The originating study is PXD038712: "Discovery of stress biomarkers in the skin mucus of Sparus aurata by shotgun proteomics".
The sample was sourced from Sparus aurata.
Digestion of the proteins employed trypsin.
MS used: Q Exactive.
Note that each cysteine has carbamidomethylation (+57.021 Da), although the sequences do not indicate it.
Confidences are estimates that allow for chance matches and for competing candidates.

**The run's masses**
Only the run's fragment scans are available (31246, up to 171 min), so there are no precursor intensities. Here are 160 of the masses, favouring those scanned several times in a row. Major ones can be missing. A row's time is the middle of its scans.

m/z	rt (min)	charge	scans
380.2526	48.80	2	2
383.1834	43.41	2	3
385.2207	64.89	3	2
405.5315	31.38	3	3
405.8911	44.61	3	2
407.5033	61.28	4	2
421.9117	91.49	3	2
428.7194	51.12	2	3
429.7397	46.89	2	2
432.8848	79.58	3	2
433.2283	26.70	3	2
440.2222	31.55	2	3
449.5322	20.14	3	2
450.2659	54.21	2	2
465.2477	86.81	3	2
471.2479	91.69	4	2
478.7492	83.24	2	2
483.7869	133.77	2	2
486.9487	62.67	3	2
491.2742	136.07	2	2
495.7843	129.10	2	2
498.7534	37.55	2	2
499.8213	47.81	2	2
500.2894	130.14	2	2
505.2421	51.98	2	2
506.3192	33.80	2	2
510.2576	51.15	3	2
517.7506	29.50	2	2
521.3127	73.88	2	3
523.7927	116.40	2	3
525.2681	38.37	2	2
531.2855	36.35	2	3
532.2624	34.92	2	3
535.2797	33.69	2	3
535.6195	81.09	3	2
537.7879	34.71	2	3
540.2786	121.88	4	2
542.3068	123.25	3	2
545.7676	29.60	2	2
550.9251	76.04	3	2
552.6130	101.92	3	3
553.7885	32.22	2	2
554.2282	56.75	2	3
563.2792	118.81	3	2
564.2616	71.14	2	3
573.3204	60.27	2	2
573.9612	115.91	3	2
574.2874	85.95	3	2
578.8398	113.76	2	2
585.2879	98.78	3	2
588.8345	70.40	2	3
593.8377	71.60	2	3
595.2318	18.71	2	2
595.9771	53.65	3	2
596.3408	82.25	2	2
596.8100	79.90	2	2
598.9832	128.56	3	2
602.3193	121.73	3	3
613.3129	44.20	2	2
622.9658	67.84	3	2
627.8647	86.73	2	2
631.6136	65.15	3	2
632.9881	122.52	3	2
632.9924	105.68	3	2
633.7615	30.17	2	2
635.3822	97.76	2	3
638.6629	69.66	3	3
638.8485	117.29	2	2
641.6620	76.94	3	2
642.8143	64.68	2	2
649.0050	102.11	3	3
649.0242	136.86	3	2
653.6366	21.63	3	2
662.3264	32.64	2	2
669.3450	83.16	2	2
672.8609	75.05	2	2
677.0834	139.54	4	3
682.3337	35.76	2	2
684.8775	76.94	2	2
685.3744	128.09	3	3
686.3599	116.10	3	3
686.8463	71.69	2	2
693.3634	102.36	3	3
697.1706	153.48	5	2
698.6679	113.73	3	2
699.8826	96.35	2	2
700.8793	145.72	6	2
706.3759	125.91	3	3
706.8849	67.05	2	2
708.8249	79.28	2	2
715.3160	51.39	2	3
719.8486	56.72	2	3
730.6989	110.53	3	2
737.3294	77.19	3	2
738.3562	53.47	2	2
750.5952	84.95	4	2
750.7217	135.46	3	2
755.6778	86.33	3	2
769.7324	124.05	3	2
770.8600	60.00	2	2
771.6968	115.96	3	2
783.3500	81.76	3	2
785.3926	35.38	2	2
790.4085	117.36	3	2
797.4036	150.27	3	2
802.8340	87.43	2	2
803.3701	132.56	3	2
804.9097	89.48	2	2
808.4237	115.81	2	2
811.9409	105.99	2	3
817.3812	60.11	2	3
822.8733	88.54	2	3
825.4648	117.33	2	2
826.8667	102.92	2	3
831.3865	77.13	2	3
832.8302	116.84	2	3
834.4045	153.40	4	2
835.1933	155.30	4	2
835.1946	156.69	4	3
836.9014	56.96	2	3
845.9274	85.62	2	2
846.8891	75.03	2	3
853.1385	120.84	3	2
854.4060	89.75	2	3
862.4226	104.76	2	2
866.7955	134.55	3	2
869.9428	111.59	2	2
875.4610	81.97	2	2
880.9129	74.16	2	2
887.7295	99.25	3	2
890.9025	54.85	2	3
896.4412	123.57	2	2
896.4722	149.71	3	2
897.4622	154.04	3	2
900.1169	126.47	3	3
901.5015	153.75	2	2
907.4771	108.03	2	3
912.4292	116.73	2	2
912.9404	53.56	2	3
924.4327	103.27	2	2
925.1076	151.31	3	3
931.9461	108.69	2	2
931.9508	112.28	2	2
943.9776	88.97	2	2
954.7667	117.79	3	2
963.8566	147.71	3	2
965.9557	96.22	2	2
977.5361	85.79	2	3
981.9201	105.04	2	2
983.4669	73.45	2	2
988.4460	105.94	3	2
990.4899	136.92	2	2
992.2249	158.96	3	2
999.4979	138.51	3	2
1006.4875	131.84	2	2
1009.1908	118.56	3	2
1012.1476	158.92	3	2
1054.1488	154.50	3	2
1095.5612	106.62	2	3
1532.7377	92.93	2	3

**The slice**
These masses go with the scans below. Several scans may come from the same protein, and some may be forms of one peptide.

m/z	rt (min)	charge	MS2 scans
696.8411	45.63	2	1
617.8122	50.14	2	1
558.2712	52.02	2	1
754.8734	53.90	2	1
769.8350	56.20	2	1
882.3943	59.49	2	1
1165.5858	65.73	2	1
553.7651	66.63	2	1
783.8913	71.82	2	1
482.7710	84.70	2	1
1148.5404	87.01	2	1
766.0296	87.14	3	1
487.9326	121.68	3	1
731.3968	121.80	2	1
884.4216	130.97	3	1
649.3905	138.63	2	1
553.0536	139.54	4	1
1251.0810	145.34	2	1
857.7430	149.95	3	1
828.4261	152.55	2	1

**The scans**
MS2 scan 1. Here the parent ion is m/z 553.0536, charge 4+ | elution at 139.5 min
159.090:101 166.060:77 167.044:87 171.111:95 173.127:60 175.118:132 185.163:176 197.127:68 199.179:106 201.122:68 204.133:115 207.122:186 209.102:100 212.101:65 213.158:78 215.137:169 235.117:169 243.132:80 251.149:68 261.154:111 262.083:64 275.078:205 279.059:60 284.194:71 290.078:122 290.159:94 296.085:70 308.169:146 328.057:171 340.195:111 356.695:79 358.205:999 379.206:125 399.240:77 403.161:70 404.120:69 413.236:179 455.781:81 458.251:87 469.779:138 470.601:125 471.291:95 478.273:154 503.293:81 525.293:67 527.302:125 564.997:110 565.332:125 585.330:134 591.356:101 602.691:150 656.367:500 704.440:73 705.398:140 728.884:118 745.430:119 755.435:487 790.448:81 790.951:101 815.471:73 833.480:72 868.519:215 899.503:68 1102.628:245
Peak assignments: 204.133: y(2) | 261.154: y(3) | 358.205: y(4) | 471.291: y(5) | 585.330: y(6) | 656.367: y(7) | 755.435: y(8) | 868.519: y(9) | 503.293: y(10)^2 | 1102.628: y(11) | 705.398: y(14)^2 | 470.601: y(14)^3 | 790.448: y(16)^2 | 527.302: y(16)^3 | 564.997: y(17)^3 | 602.691: y(18)^3 | 275.078: b(2) | 404.120: b(3) | 340.195: y(4)-18 | 171.111: int LG | 185.163: int LV-28 | 197.127: int VP | 207.122: int PH-28 | 209.102: int HA | 212.101: int PGG | 213.158: int LV | 215.137: int EL-28 | 235.117: int PH | 243.132: int EL | 251.149: int LH | 262.083: int CE-28 | 284.194: int LLG | 290.078: int CE | 308.169: int GLH | 379.206: int GLHA | 403.161: int CEL | 413.236: int ELLG | 565.332: y(17)^3 M+1 | 790.951: y(16)^2 M+1
First choice: NCELLGLHAVPHLVANLPGGK [confident, 99%]
Protein: a variant or close relative of Catenin delta 1 (CTNND1, A0A671YXH2)

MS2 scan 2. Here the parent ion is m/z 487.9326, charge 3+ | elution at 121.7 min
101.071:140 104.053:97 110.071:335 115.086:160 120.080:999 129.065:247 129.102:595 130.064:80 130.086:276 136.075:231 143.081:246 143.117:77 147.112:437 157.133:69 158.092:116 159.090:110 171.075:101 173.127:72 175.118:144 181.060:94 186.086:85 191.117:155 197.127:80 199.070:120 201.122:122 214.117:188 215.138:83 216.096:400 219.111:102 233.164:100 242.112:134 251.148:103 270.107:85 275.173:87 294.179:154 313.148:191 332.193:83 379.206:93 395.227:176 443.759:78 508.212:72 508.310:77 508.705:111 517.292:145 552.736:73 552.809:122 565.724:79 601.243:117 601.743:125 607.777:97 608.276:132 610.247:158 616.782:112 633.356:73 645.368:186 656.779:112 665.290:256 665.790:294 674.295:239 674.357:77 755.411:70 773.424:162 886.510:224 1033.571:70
Peak assignments: 147.112: y(1) | 294.179: y(2) | 395.227: y(3) | 508.310: y(4) | 645.368: y(5) | 773.424: y(6) | 886.510: y(7) | 443.759: y(7)^2 | 1033.571: y(8) | 517.292: y(8)^2 | 552.809: y(9)^2 | 216.096: b(2) | 129.102: y(1)-18 | 130.086: y(1)-17 | 755.411: y(6)-18 | 199.070: b(2)-17 | 270.107: b(3)-17 | 214.117: int AAA | 332.193: int AFL | 379.206: int LQH | 101.071: immonium Q | 110.071: immonium H | 120.080: immonium F
First choice: TNAAAFLQHLTFK [confident, 99%]
Protein: a variant or close relative of Catenin delta 1 (CTNND1, A0A671YXH2)

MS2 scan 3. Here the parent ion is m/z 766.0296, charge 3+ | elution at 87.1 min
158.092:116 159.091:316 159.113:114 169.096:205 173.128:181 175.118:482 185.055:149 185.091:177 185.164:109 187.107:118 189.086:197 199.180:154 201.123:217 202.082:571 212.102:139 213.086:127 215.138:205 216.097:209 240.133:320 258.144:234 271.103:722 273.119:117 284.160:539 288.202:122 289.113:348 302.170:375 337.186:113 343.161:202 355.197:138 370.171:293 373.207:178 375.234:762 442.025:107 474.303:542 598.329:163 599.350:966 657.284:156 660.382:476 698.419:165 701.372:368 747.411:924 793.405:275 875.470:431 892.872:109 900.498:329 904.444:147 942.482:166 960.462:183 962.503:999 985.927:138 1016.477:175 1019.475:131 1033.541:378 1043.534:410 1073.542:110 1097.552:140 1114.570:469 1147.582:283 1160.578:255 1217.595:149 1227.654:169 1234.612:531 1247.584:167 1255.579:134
Peak assignments: 175.118: y(1) | 288.202: y(2) | 375.234: y(3) | 474.303: y(4) | 660.382: y(5) | 747.411: y(6) | 875.470: y(7) | 962.503: y(8) | 1033.541: y(9) | 1147.582: y(10) | 1234.612: y(11) | 202.082: b(2) | 289.113: b(3) | 158.092: y(1)-17 | 1217.595: y(11)-17 | 185.055: b(2)-17 | 271.103: b(3)-18 | 370.171: b(4)-18 | 159.113: int SV-28 | 169.096: int SV-18 | 173.128: int SL-28 | 187.107: int SV | 201.123: int SL | 216.097: int SQ | 273.119: int SNA | 159.091: immonium W
First choice: SNSVSSQEGSVSNASQSWVSLR [confident, 99%]
Protein: Thioredoxin-interacting protein (TXNIP, A0A671WEV4)

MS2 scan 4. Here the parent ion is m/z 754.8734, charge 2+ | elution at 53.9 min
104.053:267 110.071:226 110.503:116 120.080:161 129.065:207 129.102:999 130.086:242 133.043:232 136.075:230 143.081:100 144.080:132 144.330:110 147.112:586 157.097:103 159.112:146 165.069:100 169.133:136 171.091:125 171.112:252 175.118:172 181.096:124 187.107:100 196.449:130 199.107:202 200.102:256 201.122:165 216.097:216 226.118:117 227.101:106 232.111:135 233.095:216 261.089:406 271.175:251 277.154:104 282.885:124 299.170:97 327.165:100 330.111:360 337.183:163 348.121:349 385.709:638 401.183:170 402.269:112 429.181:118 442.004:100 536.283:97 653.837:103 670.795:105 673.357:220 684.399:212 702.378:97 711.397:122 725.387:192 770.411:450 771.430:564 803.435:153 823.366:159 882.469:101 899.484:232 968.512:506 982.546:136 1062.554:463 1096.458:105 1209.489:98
Peak assignments: 147.112: y(1) | 402.269: y(4) | 684.399: y(7) | 771.430: y(8) | 899.484: y(9) | 1062.554: y(10) | 261.089: b(2) | 348.121: b(3) | 129.102: y(1)-18 | 130.086: y(1)-17 | 882.469: y(9)-17 | 330.111: b(3)-18 | 429.181: b(4)-18 | 233.095: a(2) | 104.053: immonium M | 136.075: immonium Y
First choice: MESVYQSGPQGVVK [confident, 99%]
Protein: Msx2-interacting protein (SPEN, A0A671YPP0)

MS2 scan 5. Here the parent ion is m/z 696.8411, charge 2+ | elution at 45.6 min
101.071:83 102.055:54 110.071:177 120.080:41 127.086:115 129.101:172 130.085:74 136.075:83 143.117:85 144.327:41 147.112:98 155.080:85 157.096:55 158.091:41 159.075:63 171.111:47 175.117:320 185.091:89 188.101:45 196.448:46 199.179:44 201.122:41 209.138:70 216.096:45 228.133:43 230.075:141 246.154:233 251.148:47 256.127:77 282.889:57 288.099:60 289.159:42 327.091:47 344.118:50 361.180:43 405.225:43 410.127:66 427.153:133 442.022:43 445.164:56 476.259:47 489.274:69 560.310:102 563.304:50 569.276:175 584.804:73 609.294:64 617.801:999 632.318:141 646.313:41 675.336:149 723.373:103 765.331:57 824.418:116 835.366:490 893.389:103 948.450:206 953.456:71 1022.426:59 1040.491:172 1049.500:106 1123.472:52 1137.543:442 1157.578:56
Peak assignments: 175.117: y(1) | 289.159: y(2) | 489.274: y(4) | 560.310: y(5) | 723.373: y(6) | 824.418: y(7) | 953.456: y(8) | 1040.491: y(9) | 1137.543: y(10) | 569.276: y(10)^2 | 617.801: y(11)^2 | 646.313: y(12)^2 | 159.075: b(2) | 256.127: b(3) | 158.091: y(1)-17 | 609.294: y(11)-17^2 | 228.133: a(3) | 127.086: int GP-28 | 155.080: int GP | 157.096: int PS-28 | 185.091: int PS | 201.122: int SL | 102.055: immonium E | 136.075: immonium Y
First choice: TGPPSETYASLNR [confident, 99%]
Protein: Catenin delta 1 (CTNND1, A0A671YXH2)
Likely co-fragmented peptide: GLTTEQCEAMVR, 2+, precursor 697.82. Ions: 171.111: b(2) | 405.225: y(3) | 476.259: y(4) | 765.331: y(6) | 893.389: y(7) | 1022.426: y(8) | 1123.472: y(9)

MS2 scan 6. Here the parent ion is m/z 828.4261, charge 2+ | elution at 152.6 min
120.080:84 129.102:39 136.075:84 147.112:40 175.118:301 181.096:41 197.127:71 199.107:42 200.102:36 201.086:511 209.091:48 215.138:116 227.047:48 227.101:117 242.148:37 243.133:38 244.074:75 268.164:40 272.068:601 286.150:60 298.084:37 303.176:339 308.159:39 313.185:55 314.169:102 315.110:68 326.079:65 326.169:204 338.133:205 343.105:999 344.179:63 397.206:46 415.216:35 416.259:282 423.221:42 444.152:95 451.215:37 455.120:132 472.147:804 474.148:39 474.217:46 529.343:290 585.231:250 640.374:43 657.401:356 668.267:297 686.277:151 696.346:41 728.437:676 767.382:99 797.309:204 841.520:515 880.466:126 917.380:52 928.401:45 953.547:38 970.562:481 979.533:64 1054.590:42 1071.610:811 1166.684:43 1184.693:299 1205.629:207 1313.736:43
Peak assignments: 175.118: y(1) | 696.346: y(5) | 767.382: y(6) | 880.466: y(7) | 979.533: y(8) | 1205.629: y(10) | 209.091: b(2) | 338.133: b(3) | 451.215: b(4) | 181.096: a(2) | 423.221: a(4) | 136.075: immonium Y
First choice: [Gln->pyro-Glu]-QPELPEVIAMLNYR [fairly confident, 90%]
Protein: Catenin delta 1 (CTNND1, A0A671YXH2)

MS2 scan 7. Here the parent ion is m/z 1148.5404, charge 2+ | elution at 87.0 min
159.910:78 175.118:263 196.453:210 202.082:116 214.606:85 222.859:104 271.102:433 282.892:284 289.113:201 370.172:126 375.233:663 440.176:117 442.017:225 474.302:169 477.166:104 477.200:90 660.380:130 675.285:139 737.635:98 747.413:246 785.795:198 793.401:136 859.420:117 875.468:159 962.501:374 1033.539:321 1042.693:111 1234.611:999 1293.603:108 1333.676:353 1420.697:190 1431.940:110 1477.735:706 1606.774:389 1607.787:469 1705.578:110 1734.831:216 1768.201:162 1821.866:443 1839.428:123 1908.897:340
The same neutral mass as scan 3, at another charge and at about the same time. Shared peaks include that scan's y(3), y(4), y(5), y(6), y(7), y(8), y(9) and y(11).
Peak assignments: 175.118: y(1) | 375.233: y(3) | 474.302: y(4) | 660.380: y(5) | 747.413: y(6) | 875.468: y(7) | 962.501: y(8) | 1033.539: y(9) | 1234.611: y(11) | 1333.676: y(12) | 1477.735: y(14) | 1606.774: y(15) | 1734.831: y(16) | 1821.866: y(17) | 1908.897: y(18) | 202.082: b(2) | 289.113: b(3) | 271.102: b(3)-18 | 370.172: b(4)-18 | 1607.787: y(15) M+1
First choice: SNSVSSQEGSVSNASQSWVSLR [confident, 99%]
Protein: Thioredoxin-interacting protein (TXNIP, A0A671WEV4)

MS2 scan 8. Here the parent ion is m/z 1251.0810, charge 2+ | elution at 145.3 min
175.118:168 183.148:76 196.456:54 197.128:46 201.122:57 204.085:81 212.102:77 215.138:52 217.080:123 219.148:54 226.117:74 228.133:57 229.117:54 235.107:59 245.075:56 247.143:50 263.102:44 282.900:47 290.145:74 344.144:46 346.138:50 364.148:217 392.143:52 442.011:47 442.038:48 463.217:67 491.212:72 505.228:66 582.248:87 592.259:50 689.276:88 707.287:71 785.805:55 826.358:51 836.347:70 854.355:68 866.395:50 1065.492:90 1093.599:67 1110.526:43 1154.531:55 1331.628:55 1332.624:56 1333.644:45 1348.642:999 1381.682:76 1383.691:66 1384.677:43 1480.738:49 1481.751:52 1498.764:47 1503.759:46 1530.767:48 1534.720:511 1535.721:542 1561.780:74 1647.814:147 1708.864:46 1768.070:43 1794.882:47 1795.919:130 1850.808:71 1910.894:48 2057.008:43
Peak assignments: 175.118: y(1) | 290.145: y(2) | 582.248: y(4) | 866.395: y(7) | 1065.492: y(9) | 1348.642: y(12) | 1534.720: y(13) | 1647.814: y(14) | 1794.882: y(15) | 217.080: b(2) | 364.148: b(3) | 463.217: b(4) | 592.259: b(5) | 707.287: b(6) | 854.355: b(7) | 1331.628: y(12)-17 | 346.138: b(3)-18 | 689.276: b(6)-18 | 836.347: b(7)-18 | 826.358: a(7) | 201.122: int VE-28 | 219.148: int FV-28 | 228.133: int VQ | 229.117: int VE | 235.107: int DF-28 | 245.075: int ED | 247.143: int FV | 263.102: int DF | 344.144: int VED | 392.143: int EDF | 491.212: int FVED | 505.228: int EFVE | 1332.624: y(12)-17 M+1 | 1535.721: y(13) M+1
First choice: SEFVEDFIWPSVQANAVYEDR [confident, 99%]
Protein: Argininosuccinate synthase (ASS1, A0A671YST2)

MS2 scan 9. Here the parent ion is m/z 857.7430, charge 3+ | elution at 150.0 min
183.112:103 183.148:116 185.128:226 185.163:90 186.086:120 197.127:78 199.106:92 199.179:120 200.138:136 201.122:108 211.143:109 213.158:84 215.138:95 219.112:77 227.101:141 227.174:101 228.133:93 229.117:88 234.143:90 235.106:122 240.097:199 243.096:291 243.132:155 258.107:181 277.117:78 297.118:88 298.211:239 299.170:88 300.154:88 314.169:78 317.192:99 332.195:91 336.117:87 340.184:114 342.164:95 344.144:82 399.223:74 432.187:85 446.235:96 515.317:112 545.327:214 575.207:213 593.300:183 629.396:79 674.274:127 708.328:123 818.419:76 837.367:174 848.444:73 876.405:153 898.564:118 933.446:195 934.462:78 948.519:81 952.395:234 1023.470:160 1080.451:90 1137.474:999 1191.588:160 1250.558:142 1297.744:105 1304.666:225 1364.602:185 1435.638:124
Peak assignments: 317.192: y(3) | 446.235: y(4) | 593.300: y(5) | 708.328: y(6) | 837.367: y(7) | 952.395: y(8) | 1080.451: y(9) | 1137.474: y(10) | 1250.558: y(11) | 1364.602: y(12) | 1435.638: y(13) | 258.107: b(2) | 876.405: b(8) | 1023.470: b(9) | 240.097: b(2)-18 | 297.118: b(3)-18 | 575.207: b(5)-18 | 674.274: b(6)-18 | 185.128: int IA | 185.163: int VI-28 | 186.086: int QG | 200.138: int NI-28 | 213.158: int VI | 219.112: int AF | 228.133: int NI | 277.117: int FE | 299.170: int LAN | 332.195: int IAF | 336.117: int GYD | 399.223: int DVIA
First choice: EQGYDVIAFLANIGQDEDFEAAR [fairly confident, 90%]
Protein: Argininosuccinate synthase (ASS1, A0A671YST2)

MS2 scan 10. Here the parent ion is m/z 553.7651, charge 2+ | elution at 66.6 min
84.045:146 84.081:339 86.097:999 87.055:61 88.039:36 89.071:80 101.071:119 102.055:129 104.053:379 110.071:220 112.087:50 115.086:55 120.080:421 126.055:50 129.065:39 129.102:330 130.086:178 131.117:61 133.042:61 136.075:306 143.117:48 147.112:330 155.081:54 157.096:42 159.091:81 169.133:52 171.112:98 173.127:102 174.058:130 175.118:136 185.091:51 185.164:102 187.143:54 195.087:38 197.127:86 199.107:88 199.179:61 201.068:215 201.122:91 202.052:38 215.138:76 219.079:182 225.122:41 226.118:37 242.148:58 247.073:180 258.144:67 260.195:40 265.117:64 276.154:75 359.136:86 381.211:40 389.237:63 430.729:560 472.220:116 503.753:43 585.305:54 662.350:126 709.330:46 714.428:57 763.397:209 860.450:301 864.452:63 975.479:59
Peak assignments: 147.112: y(1) | 276.154: y(2) | 389.237: y(3) | 662.350: y(5) | 763.397: y(6) | 860.450: y(7) | 430.729: y(7)^2 | 975.479: y(8) | 247.073: b(2) | 129.102: y(1)-18 | 130.086: y(1)-17 | 258.144: y(2)-18 | 219.079: a(2) | 171.112: int PT-28 | 199.107: int PT | 359.136: int PTC | 472.220: int PTCI | 585.305: int PTCII | 84.045: immonium E-18 | 84.081: immonium K-17 | 86.097: immonium L/I | 88.039: immonium D | 102.055: immonium E | 104.053: immonium M | 133.042: immonium C(cam)
First choice: MDPTCIIEK [confident, 99%]
Protein: Serine protease (A0A671UFL1)

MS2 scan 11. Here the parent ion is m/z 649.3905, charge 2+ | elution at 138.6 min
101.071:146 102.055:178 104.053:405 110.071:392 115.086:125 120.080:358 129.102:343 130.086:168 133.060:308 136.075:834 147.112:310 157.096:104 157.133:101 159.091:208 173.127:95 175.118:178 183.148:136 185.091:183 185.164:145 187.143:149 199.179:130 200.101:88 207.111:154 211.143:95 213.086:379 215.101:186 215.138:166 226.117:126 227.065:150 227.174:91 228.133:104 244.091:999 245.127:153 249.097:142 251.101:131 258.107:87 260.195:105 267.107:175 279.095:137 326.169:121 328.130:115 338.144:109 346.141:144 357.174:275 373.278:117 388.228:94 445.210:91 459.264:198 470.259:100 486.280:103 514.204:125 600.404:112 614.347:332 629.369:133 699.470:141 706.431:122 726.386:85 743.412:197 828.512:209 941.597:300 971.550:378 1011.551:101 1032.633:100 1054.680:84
Peak assignments: 147.112: y(1) | 260.195: y(2) | 373.278: y(3) | 600.404: y(6) | 699.470: y(7) | 828.512: y(8) | 941.597: y(9) | 1054.680: y(10) | 244.091: b(2) | 357.174: b(3) | 470.259: b(4) | 129.102: y(1)-18 | 130.086: y(1)-17 | 227.065: b(2)-17 | 228.133: int VGA | 101.071: immonium Q | 102.055: immonium E
First choice: DQILEVGAVLLK [confident, 99%]
Protein: Apoptosis regulator BAX (BAX, A0A0B4KJW4)

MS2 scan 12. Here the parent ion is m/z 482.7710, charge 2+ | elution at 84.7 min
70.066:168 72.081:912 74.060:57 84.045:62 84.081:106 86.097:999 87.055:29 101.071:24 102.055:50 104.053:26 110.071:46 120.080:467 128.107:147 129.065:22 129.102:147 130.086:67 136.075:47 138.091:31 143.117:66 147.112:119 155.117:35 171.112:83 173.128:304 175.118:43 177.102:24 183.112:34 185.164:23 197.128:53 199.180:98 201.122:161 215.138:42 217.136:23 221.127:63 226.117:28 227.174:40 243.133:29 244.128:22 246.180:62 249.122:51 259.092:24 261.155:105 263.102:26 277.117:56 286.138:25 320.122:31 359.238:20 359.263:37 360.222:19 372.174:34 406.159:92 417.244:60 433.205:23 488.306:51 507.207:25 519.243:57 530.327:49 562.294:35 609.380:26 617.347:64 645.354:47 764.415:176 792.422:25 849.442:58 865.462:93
Peak assignments: 147.112: y(1) | 246.180: y(2) | 359.263: y(3) | 488.306: y(4) | 617.347: y(5) | 764.415: y(6) | 865.462: y(7) | 201.122: b(2) | 129.102: y(1)-18 | 130.086: y(1)-17 | 183.112: b(2)-18 | 173.128: a(2) | 215.138: int EL-28 | 221.127: int TF-28 | 243.133: int EL | 249.122: int TF | 259.092: int EE | 277.117: int FE | 372.174: int EEL | 406.159: int FEE | 507.207: int TFEE | 519.243: int FEEL | 72.081: immonium V | 74.060: immonium T | 84.045: immonium E-18 | 84.081: immonium K-17 | 86.097: immonium L/I | 102.055: immonium E | 120.080: immonium F
First choice: VTFEELVK [confident, 99%]
Protein: GDP-mannose 4,6 dehydratase (GMDS, A0A671VVN5)
Likely co-fragmented peptide: LGFDLGVNK, 2+, precursor 481.77. Ions: 171.112: b(2) | 261.155: y(2) | 360.222: y(3) | 417.244: y(4) | 433.205: b(4) | 530.327: y(5) | 645.354: y(6) | 792.422: y(7) | 849.442: y(8)

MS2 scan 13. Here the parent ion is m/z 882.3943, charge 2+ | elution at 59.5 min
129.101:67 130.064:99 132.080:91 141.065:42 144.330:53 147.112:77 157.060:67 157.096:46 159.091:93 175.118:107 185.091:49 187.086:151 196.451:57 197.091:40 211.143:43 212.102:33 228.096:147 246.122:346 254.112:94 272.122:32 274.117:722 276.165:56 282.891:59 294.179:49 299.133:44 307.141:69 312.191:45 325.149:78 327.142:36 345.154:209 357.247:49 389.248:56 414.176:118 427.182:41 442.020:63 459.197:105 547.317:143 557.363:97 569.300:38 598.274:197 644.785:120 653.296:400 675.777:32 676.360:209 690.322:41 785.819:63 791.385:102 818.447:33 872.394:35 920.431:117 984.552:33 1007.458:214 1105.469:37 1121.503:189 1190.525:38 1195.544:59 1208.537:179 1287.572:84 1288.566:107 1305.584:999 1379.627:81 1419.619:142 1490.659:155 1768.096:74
Peak assignments: 175.118: y(1) | 276.165: y(2) | 389.248: y(3) | 547.317: y(5) | 676.360: y(6) | 791.385: y(7) | 920.431: y(8) | 1007.458: y(9) | 1121.503: y(10) | 1208.537: y(11) | 1305.584: y(12) | 653.296: y(12)^2 | 1419.619: y(13) | 1490.659: y(14) | 274.117: b(2) | 345.154: b(3) | 459.197: b(4) | 1190.525: y(11)-18 | 1287.572: y(12)-18 | 1288.566: y(12)-17 | 644.785: y(12)-17^2 | 327.142: b(3)-18 | 246.122: a(2) | 157.096: int PS-28 | 185.091: int PS | 212.102: int NP | 299.133: int NPS | 159.091: immonium W
First choice: SWANPSNSEDEGTLTR [confident, 99%]
Protein: Ubiquitin C-terminal hydrolase L3 (LMO7, A0A671UZP1)

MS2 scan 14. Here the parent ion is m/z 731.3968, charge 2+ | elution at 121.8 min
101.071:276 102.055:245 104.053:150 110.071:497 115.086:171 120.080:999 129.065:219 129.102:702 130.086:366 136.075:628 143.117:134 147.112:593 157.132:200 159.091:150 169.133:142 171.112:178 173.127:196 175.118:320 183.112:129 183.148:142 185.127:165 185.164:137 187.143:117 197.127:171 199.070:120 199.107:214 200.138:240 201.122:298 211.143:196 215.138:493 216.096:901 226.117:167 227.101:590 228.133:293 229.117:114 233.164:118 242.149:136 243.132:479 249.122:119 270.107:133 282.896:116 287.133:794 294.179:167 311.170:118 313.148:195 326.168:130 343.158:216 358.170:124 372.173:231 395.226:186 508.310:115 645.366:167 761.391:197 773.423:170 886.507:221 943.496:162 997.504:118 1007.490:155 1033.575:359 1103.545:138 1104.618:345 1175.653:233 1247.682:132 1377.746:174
Same neutral mass as scan 2, at another charge and at about the same time. Recurring here: scan 2's y(1), y(2), y(3), y(4), y(5), y(6), y(7) and y(8).
Peak assignments: 147.112: y(1) | 294.179: y(2) | 395.226: y(3) | 508.310: y(4) | 645.366: y(5) | 773.423: y(6) | 886.507: y(7) | 1033.575: y(8) | 1104.618: y(9) | 1175.653: y(10) | 216.096: b(2) | 287.133: b(3) | 358.170: b(4) | 129.102: y(1)-18 | 130.086: y(1)-17 | 199.070: b(2)-17 | 270.107: b(3)-17 | 101.071: immonium Q | 110.071: immonium H | 120.080: immonium F
First choice: TNAAAFLQHLTFK [confident, 99%]
Protein: a variant or close relative of Catenin delta 1 (CTNND1, A0A671YXH2)

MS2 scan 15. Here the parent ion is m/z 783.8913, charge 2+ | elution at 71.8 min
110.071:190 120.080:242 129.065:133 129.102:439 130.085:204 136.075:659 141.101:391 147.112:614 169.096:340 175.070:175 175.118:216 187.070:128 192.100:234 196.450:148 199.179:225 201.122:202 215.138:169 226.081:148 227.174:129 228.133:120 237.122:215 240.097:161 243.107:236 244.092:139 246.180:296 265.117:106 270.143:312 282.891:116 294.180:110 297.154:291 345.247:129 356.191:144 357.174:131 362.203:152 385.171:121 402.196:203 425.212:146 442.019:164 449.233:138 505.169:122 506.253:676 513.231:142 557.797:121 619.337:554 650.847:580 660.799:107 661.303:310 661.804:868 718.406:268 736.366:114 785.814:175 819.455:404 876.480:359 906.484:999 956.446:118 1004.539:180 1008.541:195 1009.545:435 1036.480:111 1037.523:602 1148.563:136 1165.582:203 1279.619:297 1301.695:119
Peak assignments: 147.112: y(1) | 362.203: y(4) | 449.233: y(5) | 506.253: y(6) | 619.337: y(7) | 718.406: y(8) | 819.455: y(9) | 906.484: y(10) | 1037.523: y(11) | 1165.582: y(12) | 1279.619: y(13) | 175.070: b(2) | 402.196: b(4) | 129.102: y(1)-18 | 130.085: y(1)-17 | 201.122: y(2)-17 | 1148.563: y(12)-17 | 270.143: b(3)-18 | 385.171: b(4)-17 | 513.231: b(5)-17 | 228.133: int LN | 243.107: int NQ | 356.191: int LNQ
First choice: SSLNQMSTVLGSGSAK [confident, 99%]
Protein: Msx2-interacting protein (SPEN, A0A671YPP0)

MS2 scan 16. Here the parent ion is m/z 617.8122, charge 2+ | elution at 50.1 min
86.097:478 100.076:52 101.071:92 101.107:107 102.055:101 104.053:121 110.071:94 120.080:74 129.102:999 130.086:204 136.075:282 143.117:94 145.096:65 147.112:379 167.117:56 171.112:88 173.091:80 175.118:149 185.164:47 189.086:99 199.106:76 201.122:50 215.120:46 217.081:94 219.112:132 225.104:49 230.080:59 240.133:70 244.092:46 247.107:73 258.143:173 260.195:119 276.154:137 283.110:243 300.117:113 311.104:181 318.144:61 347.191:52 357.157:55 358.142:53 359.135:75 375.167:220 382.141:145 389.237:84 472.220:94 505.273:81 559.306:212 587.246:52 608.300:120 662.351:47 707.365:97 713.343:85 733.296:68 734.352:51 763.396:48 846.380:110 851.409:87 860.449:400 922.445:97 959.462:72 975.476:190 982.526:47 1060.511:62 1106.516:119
Relative to scan 10, this peptide measures about 128.09 Da heavier. Recurring here: scan 10's y(1), y(2), y(3), y(5), y(6), y(7) and y(8). Shifted by that mass: scan 10's b(2) to 375.167 (b(3) here).
Peak assignments: 147.112: y(1) | 276.154: y(2) | 389.237: y(3) | 662.351: y(5) | 763.396: y(6) | 860.449: y(7) | 975.476: y(8) | 1106.516: y(9) | 375.167: b(3) | 472.220: b(4) | 733.296: b(6) | 846.380: b(7) | 959.462: b(8) | 129.102: y(1)-18 | 130.086: y(1)-17 | 258.143: y(2)-18 | 357.157: b(3)-18 | 358.142: b(3)-17 | 101.107: a(1) | 359.135: int PTC | 86.097: immonium L/I | 102.055: immonium E | 104.053: immonium M
First choice: KMDPTCIIEK [confident, 99%]
Protein: Serine protease (A0A671UFL1)
Likely co-fragmented peptide: M[Oxidation]YAYEPSDIK, 2+, precursor 616.78. Ions: 260.195: y(2) | 311.104: b(2) | 382.141: b(3) | 559.306: y(5) | 851.409: y(7) | 922.445: y(8)

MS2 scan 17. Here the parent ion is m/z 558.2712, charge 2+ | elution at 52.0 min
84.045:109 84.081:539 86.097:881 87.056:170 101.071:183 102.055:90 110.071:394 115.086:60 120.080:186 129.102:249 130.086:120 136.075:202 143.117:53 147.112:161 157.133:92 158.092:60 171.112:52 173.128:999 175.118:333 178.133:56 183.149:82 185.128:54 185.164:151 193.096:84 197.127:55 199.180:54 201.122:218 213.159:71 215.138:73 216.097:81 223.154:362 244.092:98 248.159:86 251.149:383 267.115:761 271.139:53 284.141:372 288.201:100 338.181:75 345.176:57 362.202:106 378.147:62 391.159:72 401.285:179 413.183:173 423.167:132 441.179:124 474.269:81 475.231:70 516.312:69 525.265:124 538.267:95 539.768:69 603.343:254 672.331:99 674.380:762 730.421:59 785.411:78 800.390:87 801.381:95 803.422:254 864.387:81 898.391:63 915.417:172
Peak assignments: 147.112: y(1) | 248.159: y(2) | 362.202: y(3) | 525.265: y(4) | 672.331: y(5) | 801.381: y(6) | 915.417: y(7) | 201.122: b(2) | 129.102: y(1)-18 | 130.086: y(1)-17 | 345.176: y(3)-17 | 898.391: y(7)-17 | 173.128: a(2) | 391.159: int NEF | 84.045: immonium E-18 | 84.081: immonium K-17 | 86.097: immonium L/I | 87.056: immonium N | 102.055: immonium E | 120.080: immonium F | 136.075: immonium Y
First choice: SLNEFYNTK [confident, 99%]
Protein: RNA helicase (DHX58, A0A671XPU7)

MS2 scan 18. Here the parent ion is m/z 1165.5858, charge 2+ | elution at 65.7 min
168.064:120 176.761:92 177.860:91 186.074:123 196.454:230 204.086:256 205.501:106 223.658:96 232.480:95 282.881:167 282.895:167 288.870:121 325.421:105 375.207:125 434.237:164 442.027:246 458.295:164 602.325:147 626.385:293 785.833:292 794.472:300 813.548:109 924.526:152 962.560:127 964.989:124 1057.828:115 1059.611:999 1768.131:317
Peak assignments: 458.295: y(4) | 626.385: y(6) | 794.472: y(8) | 962.560: y(10) | 1059.611: y(11) | 434.237: int PPAPA
First choice: DATQQQNIEQDPPAPAPAPITK [tentative, 60%]
Protein: Msx2-interacting protein (SPEN, A0A671YPP0), if the peptide is right

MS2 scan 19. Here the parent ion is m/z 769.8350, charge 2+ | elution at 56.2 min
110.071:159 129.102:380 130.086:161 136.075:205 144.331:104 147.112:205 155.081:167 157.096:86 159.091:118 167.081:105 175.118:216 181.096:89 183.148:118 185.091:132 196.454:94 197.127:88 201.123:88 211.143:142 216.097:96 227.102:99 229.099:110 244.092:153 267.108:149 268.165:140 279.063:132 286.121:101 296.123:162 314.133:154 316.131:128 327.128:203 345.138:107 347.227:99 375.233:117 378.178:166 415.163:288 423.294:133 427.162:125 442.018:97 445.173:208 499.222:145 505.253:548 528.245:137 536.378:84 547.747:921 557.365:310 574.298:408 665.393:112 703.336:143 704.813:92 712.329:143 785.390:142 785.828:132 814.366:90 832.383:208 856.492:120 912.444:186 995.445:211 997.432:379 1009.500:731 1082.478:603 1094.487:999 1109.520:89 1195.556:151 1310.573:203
Peak assignments: 175.118: y(1) | 375.233: y(3) | 997.432: y(8) | 499.222: y(8)^2 | 1094.487: y(9) | 547.747: y(9)^2 | 229.099: b(2) | 316.131: b(3) | 445.173: b(4) | 427.162: b(4)-18 | 296.123: int PSE-18 | 314.133: int PSE | 136.075: immonium Y
First choice: MPSEPPSYCDVTR [confident, 99%]
Protein: Thioredoxin-interacting protein (TXNIP, A0A671WEV4)
Likely co-fragmented peptide: GDATLSYEEPVCAK, 2+, precursor 770.35. Ions: 147.112: y(1) | 244.092: b(3) | 345.138: b(4) | 378.178: y(3) | 574.298: y(5) | 703.336: y(6) | 832.383: y(7) | 995.445: y(8) | 1082.478: y(9) | 1195.556: y(10)

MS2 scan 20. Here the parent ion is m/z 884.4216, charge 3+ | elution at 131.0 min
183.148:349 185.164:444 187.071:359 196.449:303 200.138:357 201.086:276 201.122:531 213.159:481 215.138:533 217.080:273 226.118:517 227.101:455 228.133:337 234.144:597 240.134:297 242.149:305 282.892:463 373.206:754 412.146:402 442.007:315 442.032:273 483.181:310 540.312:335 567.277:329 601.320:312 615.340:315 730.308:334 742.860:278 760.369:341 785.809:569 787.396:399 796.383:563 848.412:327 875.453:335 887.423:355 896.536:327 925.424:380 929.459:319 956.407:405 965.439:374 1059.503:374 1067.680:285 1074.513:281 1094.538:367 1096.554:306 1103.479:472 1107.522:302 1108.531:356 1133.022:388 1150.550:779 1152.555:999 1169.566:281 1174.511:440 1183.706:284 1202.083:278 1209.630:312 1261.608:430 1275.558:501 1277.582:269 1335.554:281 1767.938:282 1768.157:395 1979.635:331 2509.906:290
Peak assignments: no assignments
First choice: not identified

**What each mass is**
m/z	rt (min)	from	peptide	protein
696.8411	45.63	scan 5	TGPPSETYASLNR	CTNND1
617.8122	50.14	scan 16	KMDPTCIIEK	Serine protease (A0A671UFL1)
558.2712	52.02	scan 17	SLNEFYNTK	DHX58
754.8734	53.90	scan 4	MESVYQSGPQGVVK	SPEN
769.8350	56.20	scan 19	MPSEPPSYCDVTR	TXNIP
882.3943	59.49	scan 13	SWANPSNSEDEGTLTR	LMO7
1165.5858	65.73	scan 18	DATQQQNIEQDPPAPAPAPITK (uncertain)	SPEN, if the peptide is right
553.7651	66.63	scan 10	MDPTCIIEK	Serine protease (A0A671UFL1)
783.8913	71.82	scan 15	SSLNQMSTVLGSGSAK	SPEN
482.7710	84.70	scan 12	VTFEELVK	GMDS
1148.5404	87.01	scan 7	SNSVSSQEGSVSNASQSWVSLR	TXNIP
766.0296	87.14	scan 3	SNSVSSQEGSVSNASQSWVSLR	TXNIP
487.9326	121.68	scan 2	TNAAAFLQHLTFK	a variant or close relative of CTNND1
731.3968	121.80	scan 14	TNAAAFLQHLTFK	a variant or close relative of CTNND1
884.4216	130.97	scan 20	no label	-
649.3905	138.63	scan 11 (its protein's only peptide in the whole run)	DQILEVGAVLLK	BAX (rests on one peptide)
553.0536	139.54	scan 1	NCELLGLHAVPHLVANLPGGK	a variant or close relative of CTNND1
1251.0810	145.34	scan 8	SEFVEDFIWPSVQANAVYEDR	ASS1
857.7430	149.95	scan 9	EQGYDVIAFLANIGQDEDFEAAR	ASS1
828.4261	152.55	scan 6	[Gln->pyro-Glu]-QPELPEVIAMLNYR	CTNND1

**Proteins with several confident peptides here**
- Scans 1, 2, 5, 6 and 14: 4 peptides of Catenin delta 1 (CTNND1, A0A671YXH2) or of its close relatives.
- Scans 3, 7 and 19: 2 peptides of Thioredoxin-interacting protein (TXNIP, A0A671WEV4). These scans cover residues 308-342 of its 396 residues.
- Scans 4 and 15: 2 peptides of Msx2-interacting protein (SPEN, A0A671YPP0). These scans cover residues 1919-1934 and 2663-2676 of its 3260 residues. Scan 18 may belong here too.
- Scans 8 and 9: 2 peptides of Argininosuccinate synthase (ASS1, A0A671YST2). These scans cover residues 25-47 and 65-85 of its 412 residues.
- Scans 10 and 16: 2 peptides of Serine protease (A0A671UFL1). These scans cover residues 297-306 of its 431 residues.